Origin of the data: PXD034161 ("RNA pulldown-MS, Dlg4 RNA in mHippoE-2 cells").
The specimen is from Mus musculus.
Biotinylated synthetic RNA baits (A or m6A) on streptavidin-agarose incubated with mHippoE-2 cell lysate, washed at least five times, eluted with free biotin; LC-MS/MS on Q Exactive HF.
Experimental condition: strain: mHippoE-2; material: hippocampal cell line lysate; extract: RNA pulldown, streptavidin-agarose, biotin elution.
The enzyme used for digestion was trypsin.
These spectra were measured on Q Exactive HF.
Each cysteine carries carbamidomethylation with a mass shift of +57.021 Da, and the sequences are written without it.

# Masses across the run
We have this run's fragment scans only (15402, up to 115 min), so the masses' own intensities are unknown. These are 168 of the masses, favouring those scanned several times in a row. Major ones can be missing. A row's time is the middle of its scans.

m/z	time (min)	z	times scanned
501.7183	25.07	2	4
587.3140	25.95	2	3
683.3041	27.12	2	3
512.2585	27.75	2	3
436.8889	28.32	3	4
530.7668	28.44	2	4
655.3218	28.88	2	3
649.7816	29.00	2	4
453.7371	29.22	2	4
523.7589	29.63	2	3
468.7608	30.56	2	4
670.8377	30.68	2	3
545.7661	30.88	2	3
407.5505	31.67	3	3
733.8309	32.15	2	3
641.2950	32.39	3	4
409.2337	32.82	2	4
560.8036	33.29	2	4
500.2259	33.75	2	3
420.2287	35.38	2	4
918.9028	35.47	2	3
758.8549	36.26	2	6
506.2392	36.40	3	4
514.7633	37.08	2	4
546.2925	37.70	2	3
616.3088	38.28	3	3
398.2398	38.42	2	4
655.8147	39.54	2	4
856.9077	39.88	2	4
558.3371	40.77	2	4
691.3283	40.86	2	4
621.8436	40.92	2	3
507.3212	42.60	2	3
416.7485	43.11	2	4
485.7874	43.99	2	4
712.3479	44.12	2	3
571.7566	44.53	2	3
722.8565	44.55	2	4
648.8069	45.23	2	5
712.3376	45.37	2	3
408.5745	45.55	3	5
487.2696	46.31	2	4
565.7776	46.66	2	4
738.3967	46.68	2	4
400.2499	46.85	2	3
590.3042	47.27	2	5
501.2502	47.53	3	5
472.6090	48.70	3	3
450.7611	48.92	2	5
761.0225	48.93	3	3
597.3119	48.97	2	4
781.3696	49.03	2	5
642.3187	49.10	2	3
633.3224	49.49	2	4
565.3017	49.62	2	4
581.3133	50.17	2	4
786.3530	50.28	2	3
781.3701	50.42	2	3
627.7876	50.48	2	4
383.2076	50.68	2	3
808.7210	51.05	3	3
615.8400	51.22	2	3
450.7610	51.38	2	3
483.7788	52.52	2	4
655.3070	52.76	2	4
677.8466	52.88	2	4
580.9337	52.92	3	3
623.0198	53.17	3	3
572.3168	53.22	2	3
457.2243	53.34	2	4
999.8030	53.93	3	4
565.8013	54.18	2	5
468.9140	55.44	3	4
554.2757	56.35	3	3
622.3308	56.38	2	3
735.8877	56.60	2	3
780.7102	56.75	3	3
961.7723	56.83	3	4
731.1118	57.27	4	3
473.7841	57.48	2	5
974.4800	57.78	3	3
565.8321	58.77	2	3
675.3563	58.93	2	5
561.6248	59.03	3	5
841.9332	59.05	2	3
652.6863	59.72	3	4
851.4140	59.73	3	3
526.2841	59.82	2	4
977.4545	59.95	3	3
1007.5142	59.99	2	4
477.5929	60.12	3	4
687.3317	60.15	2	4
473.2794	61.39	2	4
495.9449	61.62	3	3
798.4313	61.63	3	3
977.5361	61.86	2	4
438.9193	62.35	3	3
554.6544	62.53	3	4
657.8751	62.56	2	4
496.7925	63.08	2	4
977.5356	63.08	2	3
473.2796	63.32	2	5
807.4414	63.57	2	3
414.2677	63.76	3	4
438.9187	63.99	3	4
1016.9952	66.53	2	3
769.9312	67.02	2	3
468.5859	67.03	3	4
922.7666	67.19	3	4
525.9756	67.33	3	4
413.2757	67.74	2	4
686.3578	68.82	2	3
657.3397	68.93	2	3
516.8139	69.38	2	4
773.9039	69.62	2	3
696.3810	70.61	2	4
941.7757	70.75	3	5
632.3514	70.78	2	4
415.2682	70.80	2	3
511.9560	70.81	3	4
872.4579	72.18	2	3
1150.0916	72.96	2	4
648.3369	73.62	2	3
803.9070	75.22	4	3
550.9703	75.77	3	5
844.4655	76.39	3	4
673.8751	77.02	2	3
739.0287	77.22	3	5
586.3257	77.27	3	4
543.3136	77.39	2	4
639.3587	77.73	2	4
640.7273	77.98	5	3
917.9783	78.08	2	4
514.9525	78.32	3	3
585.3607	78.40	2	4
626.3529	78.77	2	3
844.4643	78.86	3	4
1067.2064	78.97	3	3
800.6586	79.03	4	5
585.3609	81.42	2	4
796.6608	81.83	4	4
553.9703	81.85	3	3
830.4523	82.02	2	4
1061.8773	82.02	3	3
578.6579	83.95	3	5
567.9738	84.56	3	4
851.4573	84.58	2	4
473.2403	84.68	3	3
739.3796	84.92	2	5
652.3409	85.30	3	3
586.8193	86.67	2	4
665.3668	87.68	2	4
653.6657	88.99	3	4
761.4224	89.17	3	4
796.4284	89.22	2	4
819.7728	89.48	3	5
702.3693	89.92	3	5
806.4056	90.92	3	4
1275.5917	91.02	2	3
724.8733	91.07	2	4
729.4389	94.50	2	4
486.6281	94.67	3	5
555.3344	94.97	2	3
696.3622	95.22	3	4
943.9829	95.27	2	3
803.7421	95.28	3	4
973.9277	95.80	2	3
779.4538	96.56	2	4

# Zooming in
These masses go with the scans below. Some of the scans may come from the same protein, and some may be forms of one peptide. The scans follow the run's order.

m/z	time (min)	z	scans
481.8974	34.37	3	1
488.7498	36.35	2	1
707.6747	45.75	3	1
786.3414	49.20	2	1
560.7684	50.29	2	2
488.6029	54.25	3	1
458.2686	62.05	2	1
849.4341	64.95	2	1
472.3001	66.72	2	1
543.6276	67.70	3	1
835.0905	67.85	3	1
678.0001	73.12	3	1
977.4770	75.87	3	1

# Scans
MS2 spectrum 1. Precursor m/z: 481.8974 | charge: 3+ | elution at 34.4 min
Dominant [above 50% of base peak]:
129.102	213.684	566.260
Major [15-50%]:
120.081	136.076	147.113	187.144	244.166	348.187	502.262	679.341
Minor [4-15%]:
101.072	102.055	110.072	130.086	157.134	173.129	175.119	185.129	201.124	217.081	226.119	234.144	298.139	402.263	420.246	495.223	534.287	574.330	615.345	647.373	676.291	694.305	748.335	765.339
Top hit: DKFTDSAIAM(ox)NSK
Estimated confidence: very high
Fragment matches:
- 120.081: Imm-F
- 129.102: y1-H2O
- 130.086: y1-NH3
- 147.113: y1
- 157.134: AI-CO internal
- 185.129: AI internal
- 217.081: TD internal
- 226.119: b2-H2O
- 234.144: y2
- 348.187: y3
- 495.223: y4
- 502.262: y5-CH4SO
- 566.260: y5
- 615.345: y6-CH4SO
- 676.291: b6-H2O
- 679.341: y6
- 694.305: b6
- 765.339: b7

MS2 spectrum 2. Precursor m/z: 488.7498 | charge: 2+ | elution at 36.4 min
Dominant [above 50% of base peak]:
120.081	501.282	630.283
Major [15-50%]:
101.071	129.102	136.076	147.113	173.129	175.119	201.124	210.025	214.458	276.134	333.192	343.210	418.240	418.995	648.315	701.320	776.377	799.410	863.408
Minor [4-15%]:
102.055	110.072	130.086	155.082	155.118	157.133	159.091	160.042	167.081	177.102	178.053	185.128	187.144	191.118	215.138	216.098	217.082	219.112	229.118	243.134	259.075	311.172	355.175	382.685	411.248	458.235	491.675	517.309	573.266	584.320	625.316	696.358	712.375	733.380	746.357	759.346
Top hit: LSQM(ox)PAWK
Estimated confidence: very high
Fragment matches:
- 101.071: Imm-Q
- 129.102: y1-H2O
- 130.086: y1-NH3
- 147.113: y1
- 159.091: Imm-W
- 173.129: a2
- 201.124: b2
- 311.172: b3-H2O
- 333.192: y2
- 355.175: PAW internal
- 501.282: y4
- 573.266: b5
- 584.320: y5-CH4SO
- 648.315: y5
- 712.375: y6-CH4SO
- 759.346: y6-NH3
- 776.377: y6
- 799.410: y7-CH4SO
- 863.408: y7

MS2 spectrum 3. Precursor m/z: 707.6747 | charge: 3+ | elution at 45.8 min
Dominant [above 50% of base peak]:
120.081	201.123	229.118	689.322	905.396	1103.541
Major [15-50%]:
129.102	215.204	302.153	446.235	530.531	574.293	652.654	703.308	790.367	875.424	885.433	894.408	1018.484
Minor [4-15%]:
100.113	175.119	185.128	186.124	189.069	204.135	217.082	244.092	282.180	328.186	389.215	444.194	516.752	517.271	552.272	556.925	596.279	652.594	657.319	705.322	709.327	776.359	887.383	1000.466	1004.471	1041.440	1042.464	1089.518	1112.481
Top hit: VEVGKDQEFAIDTN(deam)GAGGQGK
Estimated confidence: very high
Fragment matches:
- 120.081: Imm-F
- 129.102: y1-H2O
- 185.128: AI internal
- 186.124: y2-H2O
- 201.123: a2
- 204.135: y2
- 217.082: DT internal
- 229.118: b2
- 244.092: DQ internal
- 328.186: b3
- 389.215: y4
- 444.194: y10-H2O^2+
- 446.235: y5
- 516.752: b9^2+
- 517.271: y6
- 552.272: b10^2+
- 574.293: y7
- 657.319: b12-H2O^2+
- 689.322: y8
- 790.367: y9
- 885.433: b8
- 887.383: y10-H2O
- 905.396: y10
- 1000.466: y11-H2O
- 1018.484: y11
- 1089.518: y12
- 1103.541: b10

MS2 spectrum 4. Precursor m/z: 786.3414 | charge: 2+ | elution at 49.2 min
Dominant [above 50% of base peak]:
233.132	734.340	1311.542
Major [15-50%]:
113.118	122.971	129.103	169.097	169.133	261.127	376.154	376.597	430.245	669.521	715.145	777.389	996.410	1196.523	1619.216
Top hit: M(ox)LDSLSCECEALK
Estimated confidence: high
Fragment matches:
- 129.103: y1-H2O
- 233.132: a2
- 261.127: b2
- 376.154: b3
- 996.410: y8
- 1196.523: y10
- 1311.542: y11

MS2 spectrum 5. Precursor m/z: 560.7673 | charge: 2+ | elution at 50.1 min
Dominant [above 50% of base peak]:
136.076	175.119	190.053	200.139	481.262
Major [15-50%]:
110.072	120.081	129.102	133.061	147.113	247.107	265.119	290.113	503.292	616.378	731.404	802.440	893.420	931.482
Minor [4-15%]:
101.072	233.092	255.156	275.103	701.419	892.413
Top hit: (ac)-M(ox)EADITNLR
Estimated confidence: very high
Fragment matches:
- 175.119: y1
- 190.053: b1
- 503.292: y4
- 616.378: y5
- 731.404: y6
- 802.440: y7
- 931.482: y8

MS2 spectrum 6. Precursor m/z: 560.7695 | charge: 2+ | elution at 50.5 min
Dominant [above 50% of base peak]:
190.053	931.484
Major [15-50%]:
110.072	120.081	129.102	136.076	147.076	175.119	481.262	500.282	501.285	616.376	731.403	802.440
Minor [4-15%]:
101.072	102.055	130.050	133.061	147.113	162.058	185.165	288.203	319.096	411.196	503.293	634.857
Same precursor as scan 5 and at about the same time. The peaks in common include that scan's b1, y1, y4, y5, y6, y7 and y8.
Top hit: (ac)-M(ox)EADITNLR
Estimated confidence: very high
Fragment matches:
- 102.055: Imm-E
- 162.058: a1
- 175.119: y1
- 190.053: b1
- 288.203: y2
- 319.096: b2
- 503.293: y4
- 616.376: y5
- 731.403: y6
- 802.440: y7
- 931.484: y8

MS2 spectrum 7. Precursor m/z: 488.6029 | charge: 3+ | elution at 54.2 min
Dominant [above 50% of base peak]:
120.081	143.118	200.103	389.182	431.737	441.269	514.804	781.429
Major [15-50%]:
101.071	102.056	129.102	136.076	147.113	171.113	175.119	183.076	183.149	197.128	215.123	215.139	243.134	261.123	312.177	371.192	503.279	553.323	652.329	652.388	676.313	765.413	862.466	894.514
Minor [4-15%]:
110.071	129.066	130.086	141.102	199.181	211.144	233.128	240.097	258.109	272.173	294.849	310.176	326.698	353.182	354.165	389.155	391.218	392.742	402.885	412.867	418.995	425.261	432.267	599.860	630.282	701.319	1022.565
Top hit: AQLEQLEVQLHR
Estimated confidence: very high
Fragment matches:
- 101.071: Imm-Q
- 102.056: Imm-E
- 110.071: Imm-H
- 175.119: y1
- 183.076: b2-NH3
- 200.103: b2
- 312.177: y2
- 326.698: y5^2+
- 353.182: QLE-H2O internal
- 371.192: QLE internal
- 391.218: y6^2+
- 425.261: y3
- 503.279: y8-NH3^2+
- 553.323: y4
- 652.388: y5
- 781.429: y6
- 894.514: y7
- 1022.565: y8

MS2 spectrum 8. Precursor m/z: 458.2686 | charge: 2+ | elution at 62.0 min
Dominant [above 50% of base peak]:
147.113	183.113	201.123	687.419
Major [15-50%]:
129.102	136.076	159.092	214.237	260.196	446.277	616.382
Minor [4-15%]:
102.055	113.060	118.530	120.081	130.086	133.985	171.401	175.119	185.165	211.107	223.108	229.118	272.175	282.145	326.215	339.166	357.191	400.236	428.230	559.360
Top hit: no confident match

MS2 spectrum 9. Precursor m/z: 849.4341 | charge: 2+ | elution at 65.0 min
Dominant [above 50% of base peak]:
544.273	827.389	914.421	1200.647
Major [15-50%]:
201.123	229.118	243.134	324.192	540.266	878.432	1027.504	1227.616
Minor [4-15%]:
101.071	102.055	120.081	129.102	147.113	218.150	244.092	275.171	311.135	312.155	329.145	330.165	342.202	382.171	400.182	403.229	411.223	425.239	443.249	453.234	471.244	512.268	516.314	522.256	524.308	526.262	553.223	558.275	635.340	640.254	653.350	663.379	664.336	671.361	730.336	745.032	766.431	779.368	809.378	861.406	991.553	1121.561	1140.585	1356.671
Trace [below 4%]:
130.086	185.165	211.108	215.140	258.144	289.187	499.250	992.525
Top hit: EVLESILSPGEPGDQK
Estimated confidence: very high
Fragment matches:
- 101.071: Imm-Q
- 102.055: a1
- 129.102: y1-H2O
- 130.086: y1-NH3
- 147.113: y1
- 201.123: a2
- 211.108: b2-H2O
- 215.140: LE-CO internal
- 229.118: b2
- 243.134: LE internal
- 244.092: DQ internal
- 258.144: y2-NH3
- 275.171: y2
- 312.155: LES-H2O internal
- 324.192: b3-H2O
- 330.165: LES internal
- 342.202: b3
- 443.249: a4
- 453.234: b4-H2O
- 471.244: b4
- 526.262: y5-H2O
- 540.266: b5-H2O
- 544.273: y5
- 553.223: PGEPGD internal
- 558.275: b5
- 653.350: b6-H2O
- 671.361: b6
- 730.336: y7
- 766.431: b7-H2O
- 809.378: y8-H2O
- 827.389: y8
- 914.421: y9
- 1027.504: y10
- 1140.585: y11
- 1227.616: y12
- 1356.671: y13
Likely co-fragmented peptide: EAQAVPATLQELEATK/2 at m/z 849.95, with b3 329.145, b4 400.182, b5 499.250, y11 1200.647

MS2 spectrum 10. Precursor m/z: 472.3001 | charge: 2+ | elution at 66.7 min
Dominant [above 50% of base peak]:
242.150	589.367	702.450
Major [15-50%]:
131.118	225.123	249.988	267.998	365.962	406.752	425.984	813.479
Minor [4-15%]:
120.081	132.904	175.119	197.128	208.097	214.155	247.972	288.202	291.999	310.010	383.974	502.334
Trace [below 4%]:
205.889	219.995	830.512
Top hit: LQISTLLR
Estimated confidence: low
Next best: IQLSTLLR (low)
Fragment matches under the best match:
- 175.119: y1
- 214.155: a2
- 225.123: b2-NH3
- 242.150: b2
- 288.202: y2
- 406.752: y7-H2O^2+
- 502.334: y4
- 589.367: y5
- 702.450: y6
- 813.479: y7-NH3
- 830.512: y7

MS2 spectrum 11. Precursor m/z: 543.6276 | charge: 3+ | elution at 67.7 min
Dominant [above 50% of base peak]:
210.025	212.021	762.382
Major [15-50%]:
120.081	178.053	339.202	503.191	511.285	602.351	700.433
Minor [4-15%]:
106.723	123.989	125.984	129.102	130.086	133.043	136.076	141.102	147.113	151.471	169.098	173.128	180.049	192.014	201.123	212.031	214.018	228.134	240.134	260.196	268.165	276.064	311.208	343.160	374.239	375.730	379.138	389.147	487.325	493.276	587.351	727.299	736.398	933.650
Top hit: APAVATVGSICDLNLK
Estimated confidence: very high
Fragment matches:
- 129.102: y1-H2O
- 130.086: y1-NH3
- 133.043: Imm-C(cam)
- 141.102: a2
- 147.113: y1
- 169.098: b2
- 240.134: b3
- 260.196: y2
- 268.165: PAV internal
- 311.208: a4
- 339.202: b4
- 343.160: DLN internal
- 374.239: y3
- 389.147: ICD internal
- 487.325: y4
- 493.276: b6-H2O
- 503.191: CDLN internal
- 511.285: b6
- 602.351: y5
- 736.398: b9-H2O
- 762.382: y6

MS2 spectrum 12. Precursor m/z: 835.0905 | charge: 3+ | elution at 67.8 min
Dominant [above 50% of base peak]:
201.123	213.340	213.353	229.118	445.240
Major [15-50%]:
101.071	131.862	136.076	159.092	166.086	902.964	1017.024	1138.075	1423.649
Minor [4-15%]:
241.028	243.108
Top hit: VENQDLQVQLGHALQQAADPNSK
Estimated confidence: low
Fragment matches:
- 101.071: Imm-Q
- 166.086: y3-NH3^2+
- 201.123: a2
- 229.118: b2
- 243.108: NQ internal
- 445.240: y4
- 902.964: y17^2+
- 1017.024: y19^2+
- 1138.075: y21^2+

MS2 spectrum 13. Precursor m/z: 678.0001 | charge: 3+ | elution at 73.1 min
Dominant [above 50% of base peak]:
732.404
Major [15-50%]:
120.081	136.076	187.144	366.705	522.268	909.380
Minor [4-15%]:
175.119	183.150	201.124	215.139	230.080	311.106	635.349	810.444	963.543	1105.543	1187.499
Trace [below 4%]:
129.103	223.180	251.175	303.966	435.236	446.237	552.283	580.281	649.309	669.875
Top hit: YM(ox)IGVTYGGDNIPLSPYR
Estimated confidence: high
Fragment matches:
- 136.076: Imm-Y
- 175.119: y1
- 201.124: VT internal
- 311.106: b2
- 366.705: y6^2+
- 435.236: y3
- 522.268: y4
- 552.283: a5
- 580.281: b5
- 635.349: y5
- 732.404: y6
- 1187.499: b11

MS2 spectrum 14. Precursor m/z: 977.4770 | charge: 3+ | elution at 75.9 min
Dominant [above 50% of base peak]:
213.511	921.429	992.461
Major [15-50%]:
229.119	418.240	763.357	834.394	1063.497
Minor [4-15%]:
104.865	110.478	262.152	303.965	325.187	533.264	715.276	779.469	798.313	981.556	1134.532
Top hit: EVLPLNITTPEETEETAAASATEDGVSR
Estimated confidence: high
Fragment matches:
- 229.119: b2
- 262.152: y2
- 325.187: PLN internal
- 418.240: y4
- 533.264: y5
- 715.276: PEETEE internal
- 763.357: y7
- 779.469: b7
- 834.394: y8
- 921.429: y9
- 981.556: b9
- 992.461: y10
- 1063.497: y11
- 1134.532: y12

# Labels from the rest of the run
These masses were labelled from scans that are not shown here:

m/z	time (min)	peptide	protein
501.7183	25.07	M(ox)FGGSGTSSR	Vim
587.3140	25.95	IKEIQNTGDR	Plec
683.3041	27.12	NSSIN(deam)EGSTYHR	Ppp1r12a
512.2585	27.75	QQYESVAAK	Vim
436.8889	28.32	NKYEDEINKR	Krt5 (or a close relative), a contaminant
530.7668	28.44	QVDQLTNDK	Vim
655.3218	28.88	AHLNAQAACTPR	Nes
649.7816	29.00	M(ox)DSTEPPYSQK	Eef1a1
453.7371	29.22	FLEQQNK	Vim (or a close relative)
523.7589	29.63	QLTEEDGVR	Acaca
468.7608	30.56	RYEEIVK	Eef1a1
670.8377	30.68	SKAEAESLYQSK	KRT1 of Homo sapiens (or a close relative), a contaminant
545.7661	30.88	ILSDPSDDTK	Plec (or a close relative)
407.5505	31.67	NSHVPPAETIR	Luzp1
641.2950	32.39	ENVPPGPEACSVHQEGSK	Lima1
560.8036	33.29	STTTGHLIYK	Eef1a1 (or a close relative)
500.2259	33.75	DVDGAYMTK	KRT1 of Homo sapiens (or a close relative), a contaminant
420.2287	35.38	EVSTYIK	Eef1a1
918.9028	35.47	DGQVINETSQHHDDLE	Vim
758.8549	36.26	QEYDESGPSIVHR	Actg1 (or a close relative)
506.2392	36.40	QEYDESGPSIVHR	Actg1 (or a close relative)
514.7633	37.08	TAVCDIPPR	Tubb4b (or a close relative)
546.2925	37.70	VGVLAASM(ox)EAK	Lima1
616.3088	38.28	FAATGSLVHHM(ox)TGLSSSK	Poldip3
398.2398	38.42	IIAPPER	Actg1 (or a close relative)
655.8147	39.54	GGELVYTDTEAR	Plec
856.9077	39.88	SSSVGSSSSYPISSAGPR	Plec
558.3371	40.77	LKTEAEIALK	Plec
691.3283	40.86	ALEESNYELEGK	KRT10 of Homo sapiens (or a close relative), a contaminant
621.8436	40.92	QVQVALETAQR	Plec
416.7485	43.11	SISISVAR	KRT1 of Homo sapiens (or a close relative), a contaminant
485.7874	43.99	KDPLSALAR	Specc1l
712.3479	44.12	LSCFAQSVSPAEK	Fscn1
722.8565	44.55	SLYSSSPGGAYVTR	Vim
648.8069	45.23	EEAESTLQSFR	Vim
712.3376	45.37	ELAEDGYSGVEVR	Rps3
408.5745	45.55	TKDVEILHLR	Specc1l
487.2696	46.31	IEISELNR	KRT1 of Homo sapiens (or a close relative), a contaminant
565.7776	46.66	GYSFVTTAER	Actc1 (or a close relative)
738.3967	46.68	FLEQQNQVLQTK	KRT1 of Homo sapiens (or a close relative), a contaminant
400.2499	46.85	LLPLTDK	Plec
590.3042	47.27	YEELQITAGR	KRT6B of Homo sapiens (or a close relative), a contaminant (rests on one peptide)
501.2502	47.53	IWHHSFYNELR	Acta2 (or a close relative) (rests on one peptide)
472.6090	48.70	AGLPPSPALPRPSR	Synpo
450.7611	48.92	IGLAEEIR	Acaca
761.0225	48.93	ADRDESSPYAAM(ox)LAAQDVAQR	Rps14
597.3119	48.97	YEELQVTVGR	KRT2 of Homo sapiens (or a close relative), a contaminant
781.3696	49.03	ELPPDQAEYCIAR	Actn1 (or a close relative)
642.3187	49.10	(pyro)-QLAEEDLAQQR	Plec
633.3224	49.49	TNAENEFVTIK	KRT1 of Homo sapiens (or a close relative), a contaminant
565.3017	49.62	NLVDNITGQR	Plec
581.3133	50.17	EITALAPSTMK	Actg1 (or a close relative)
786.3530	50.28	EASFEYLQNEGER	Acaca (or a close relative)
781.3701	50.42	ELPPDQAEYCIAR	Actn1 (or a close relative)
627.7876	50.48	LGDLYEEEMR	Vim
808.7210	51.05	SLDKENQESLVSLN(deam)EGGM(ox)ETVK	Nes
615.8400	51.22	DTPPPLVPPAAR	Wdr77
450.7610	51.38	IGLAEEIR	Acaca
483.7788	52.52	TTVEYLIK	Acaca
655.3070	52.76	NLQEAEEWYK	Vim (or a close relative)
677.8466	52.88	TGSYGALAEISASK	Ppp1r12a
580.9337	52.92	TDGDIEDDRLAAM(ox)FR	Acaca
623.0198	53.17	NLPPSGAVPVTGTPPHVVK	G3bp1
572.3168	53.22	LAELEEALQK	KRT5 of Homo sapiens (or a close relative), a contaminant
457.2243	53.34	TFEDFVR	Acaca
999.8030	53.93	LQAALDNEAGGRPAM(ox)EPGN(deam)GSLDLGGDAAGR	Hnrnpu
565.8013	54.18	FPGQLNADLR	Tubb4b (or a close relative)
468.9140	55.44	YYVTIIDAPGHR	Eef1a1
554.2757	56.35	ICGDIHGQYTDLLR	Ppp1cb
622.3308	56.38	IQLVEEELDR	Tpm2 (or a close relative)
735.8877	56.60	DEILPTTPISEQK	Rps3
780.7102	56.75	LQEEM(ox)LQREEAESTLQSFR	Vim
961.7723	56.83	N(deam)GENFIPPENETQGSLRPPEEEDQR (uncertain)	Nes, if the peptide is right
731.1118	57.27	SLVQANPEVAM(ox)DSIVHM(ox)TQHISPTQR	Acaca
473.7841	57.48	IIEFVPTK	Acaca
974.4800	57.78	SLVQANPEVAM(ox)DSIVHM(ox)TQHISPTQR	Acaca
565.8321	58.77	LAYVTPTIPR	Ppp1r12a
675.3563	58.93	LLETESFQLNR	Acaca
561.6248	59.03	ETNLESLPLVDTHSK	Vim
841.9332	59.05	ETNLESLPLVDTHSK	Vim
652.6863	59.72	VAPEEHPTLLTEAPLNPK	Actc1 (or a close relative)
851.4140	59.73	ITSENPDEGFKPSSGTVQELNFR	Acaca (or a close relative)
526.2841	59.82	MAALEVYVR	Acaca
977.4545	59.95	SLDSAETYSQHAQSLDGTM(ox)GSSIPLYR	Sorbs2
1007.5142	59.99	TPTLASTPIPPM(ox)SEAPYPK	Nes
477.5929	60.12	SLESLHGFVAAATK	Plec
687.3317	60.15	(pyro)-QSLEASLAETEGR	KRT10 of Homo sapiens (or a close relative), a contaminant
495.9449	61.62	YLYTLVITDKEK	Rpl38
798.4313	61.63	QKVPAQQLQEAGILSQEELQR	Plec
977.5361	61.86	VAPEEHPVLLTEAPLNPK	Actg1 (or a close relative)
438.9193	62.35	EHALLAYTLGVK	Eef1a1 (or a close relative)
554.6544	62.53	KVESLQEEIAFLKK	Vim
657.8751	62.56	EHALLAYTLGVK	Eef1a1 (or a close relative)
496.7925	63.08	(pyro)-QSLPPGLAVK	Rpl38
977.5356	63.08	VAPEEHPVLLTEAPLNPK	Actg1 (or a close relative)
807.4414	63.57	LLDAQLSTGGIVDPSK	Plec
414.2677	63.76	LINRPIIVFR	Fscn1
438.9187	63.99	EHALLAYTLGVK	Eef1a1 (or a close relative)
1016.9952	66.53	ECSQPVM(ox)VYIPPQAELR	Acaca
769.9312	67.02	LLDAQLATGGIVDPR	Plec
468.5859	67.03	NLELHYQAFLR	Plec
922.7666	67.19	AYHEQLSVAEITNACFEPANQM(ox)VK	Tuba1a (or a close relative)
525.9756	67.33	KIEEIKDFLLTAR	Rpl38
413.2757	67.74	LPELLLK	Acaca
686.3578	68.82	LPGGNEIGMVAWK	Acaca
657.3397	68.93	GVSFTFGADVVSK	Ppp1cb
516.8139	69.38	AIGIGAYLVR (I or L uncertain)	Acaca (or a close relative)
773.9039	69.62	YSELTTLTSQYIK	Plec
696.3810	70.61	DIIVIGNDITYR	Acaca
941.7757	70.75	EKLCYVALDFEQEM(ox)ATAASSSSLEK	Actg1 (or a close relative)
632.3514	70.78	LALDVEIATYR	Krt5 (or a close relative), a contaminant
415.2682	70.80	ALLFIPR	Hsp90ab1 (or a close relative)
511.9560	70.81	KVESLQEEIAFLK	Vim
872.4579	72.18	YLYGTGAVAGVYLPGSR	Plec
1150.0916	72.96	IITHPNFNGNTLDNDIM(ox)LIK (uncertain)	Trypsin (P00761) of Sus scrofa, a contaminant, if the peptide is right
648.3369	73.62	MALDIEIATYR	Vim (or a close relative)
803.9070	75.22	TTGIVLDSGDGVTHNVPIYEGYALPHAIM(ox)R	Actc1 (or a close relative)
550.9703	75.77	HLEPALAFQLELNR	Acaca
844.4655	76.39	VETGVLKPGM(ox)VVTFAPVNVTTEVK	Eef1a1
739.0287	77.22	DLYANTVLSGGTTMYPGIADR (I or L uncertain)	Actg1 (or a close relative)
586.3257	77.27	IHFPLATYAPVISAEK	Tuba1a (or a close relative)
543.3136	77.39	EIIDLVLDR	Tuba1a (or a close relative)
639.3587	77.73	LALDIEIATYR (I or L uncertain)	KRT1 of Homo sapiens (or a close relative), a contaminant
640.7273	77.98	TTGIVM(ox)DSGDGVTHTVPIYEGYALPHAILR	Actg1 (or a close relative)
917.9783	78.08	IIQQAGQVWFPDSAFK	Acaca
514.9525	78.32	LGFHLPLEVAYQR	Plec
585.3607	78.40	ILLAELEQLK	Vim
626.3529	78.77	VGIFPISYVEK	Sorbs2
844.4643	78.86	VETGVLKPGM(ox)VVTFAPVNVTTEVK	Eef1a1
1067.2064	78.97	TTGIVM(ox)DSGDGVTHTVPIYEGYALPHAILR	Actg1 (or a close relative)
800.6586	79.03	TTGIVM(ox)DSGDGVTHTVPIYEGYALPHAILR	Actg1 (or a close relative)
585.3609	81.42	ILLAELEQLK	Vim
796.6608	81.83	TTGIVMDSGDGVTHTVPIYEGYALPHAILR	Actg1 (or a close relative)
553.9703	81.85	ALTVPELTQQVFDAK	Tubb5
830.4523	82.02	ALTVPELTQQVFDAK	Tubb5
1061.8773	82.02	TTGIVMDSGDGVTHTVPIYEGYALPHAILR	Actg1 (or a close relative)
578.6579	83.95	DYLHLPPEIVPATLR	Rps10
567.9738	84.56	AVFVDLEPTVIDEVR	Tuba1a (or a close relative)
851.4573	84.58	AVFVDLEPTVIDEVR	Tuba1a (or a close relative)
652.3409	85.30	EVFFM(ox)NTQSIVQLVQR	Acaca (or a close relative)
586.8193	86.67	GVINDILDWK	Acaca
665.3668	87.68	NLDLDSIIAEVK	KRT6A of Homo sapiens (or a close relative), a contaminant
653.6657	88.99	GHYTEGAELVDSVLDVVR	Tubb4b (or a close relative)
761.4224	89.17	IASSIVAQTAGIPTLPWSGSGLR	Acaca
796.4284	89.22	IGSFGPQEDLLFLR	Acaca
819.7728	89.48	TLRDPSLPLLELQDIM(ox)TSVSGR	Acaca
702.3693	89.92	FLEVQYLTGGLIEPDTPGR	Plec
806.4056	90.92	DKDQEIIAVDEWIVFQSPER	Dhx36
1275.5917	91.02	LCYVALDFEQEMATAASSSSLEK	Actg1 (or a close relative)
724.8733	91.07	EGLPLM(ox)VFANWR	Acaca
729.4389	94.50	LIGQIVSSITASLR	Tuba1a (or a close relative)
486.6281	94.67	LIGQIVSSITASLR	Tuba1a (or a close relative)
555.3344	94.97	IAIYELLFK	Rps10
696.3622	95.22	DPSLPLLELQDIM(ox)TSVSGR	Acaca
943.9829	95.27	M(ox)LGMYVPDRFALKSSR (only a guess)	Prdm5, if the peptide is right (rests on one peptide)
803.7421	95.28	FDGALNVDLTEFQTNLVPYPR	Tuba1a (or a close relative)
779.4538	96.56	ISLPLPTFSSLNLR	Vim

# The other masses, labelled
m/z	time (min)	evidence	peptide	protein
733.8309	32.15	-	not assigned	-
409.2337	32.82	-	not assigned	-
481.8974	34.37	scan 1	DKFTDSAIAM(ox)NSK	Atxn2l
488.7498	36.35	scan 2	LSQM(ox)PAWK	Ppp1r18
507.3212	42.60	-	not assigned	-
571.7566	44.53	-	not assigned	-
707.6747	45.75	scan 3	VEVGKDQEFAIDTN(deam)GAGGQGK	Flnb
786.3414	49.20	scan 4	M(ox)LDSLSCECEALK	Spdl1
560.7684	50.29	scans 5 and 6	(ac)-M(ox)EADITNLR	Spdl1
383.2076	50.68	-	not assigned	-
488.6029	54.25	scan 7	AQLEQLEVQLHR	Spdl1
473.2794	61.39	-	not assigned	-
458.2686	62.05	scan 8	not assigned	-
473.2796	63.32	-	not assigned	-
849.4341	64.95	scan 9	EVLESILSPGEPGDQK	Ppp1r18
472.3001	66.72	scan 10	LQISTLLR (I or L uncertain)	Spdl1 (or a close relative)
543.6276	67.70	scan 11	APAVATVGSICDLNLK	Flnb
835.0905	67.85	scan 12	VENQDLQVQLGHALQQAADPNSK (uncertain)	Spdl1, if the peptide is right
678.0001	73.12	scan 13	YM(ox)IGVTYGGDNIPLSPYR	Flnb
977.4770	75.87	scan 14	EVLPLNITTPEETEETAAASATEDGVSR	Spdl1
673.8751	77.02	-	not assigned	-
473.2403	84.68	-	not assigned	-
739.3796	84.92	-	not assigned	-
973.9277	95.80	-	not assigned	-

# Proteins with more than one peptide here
- Scans 2 and 9: 2 peptides of Phostensin (Ppp1r18, Q8BQ30). These scans cover residues 33-40 and 217-232 of its 594 residues.
- Scans 3, 11 and 13: 3 peptides of Filamin-B (Flnb, Q80X90). These scans cover residues 956-976, 1588-1605 and 2105-2120 of its 2602 residues.
- Scans 4, 5, 6, 7, 10 and 14: 5 peptides of Protein Spindly (Spdl1, Q923A2). These scans cover residues 1-9, 71-83, 88-99, 298-305 and 456-483 of its 608 residues. 1 of the peptides could also come from a close relative. Scan 12 may belong here too.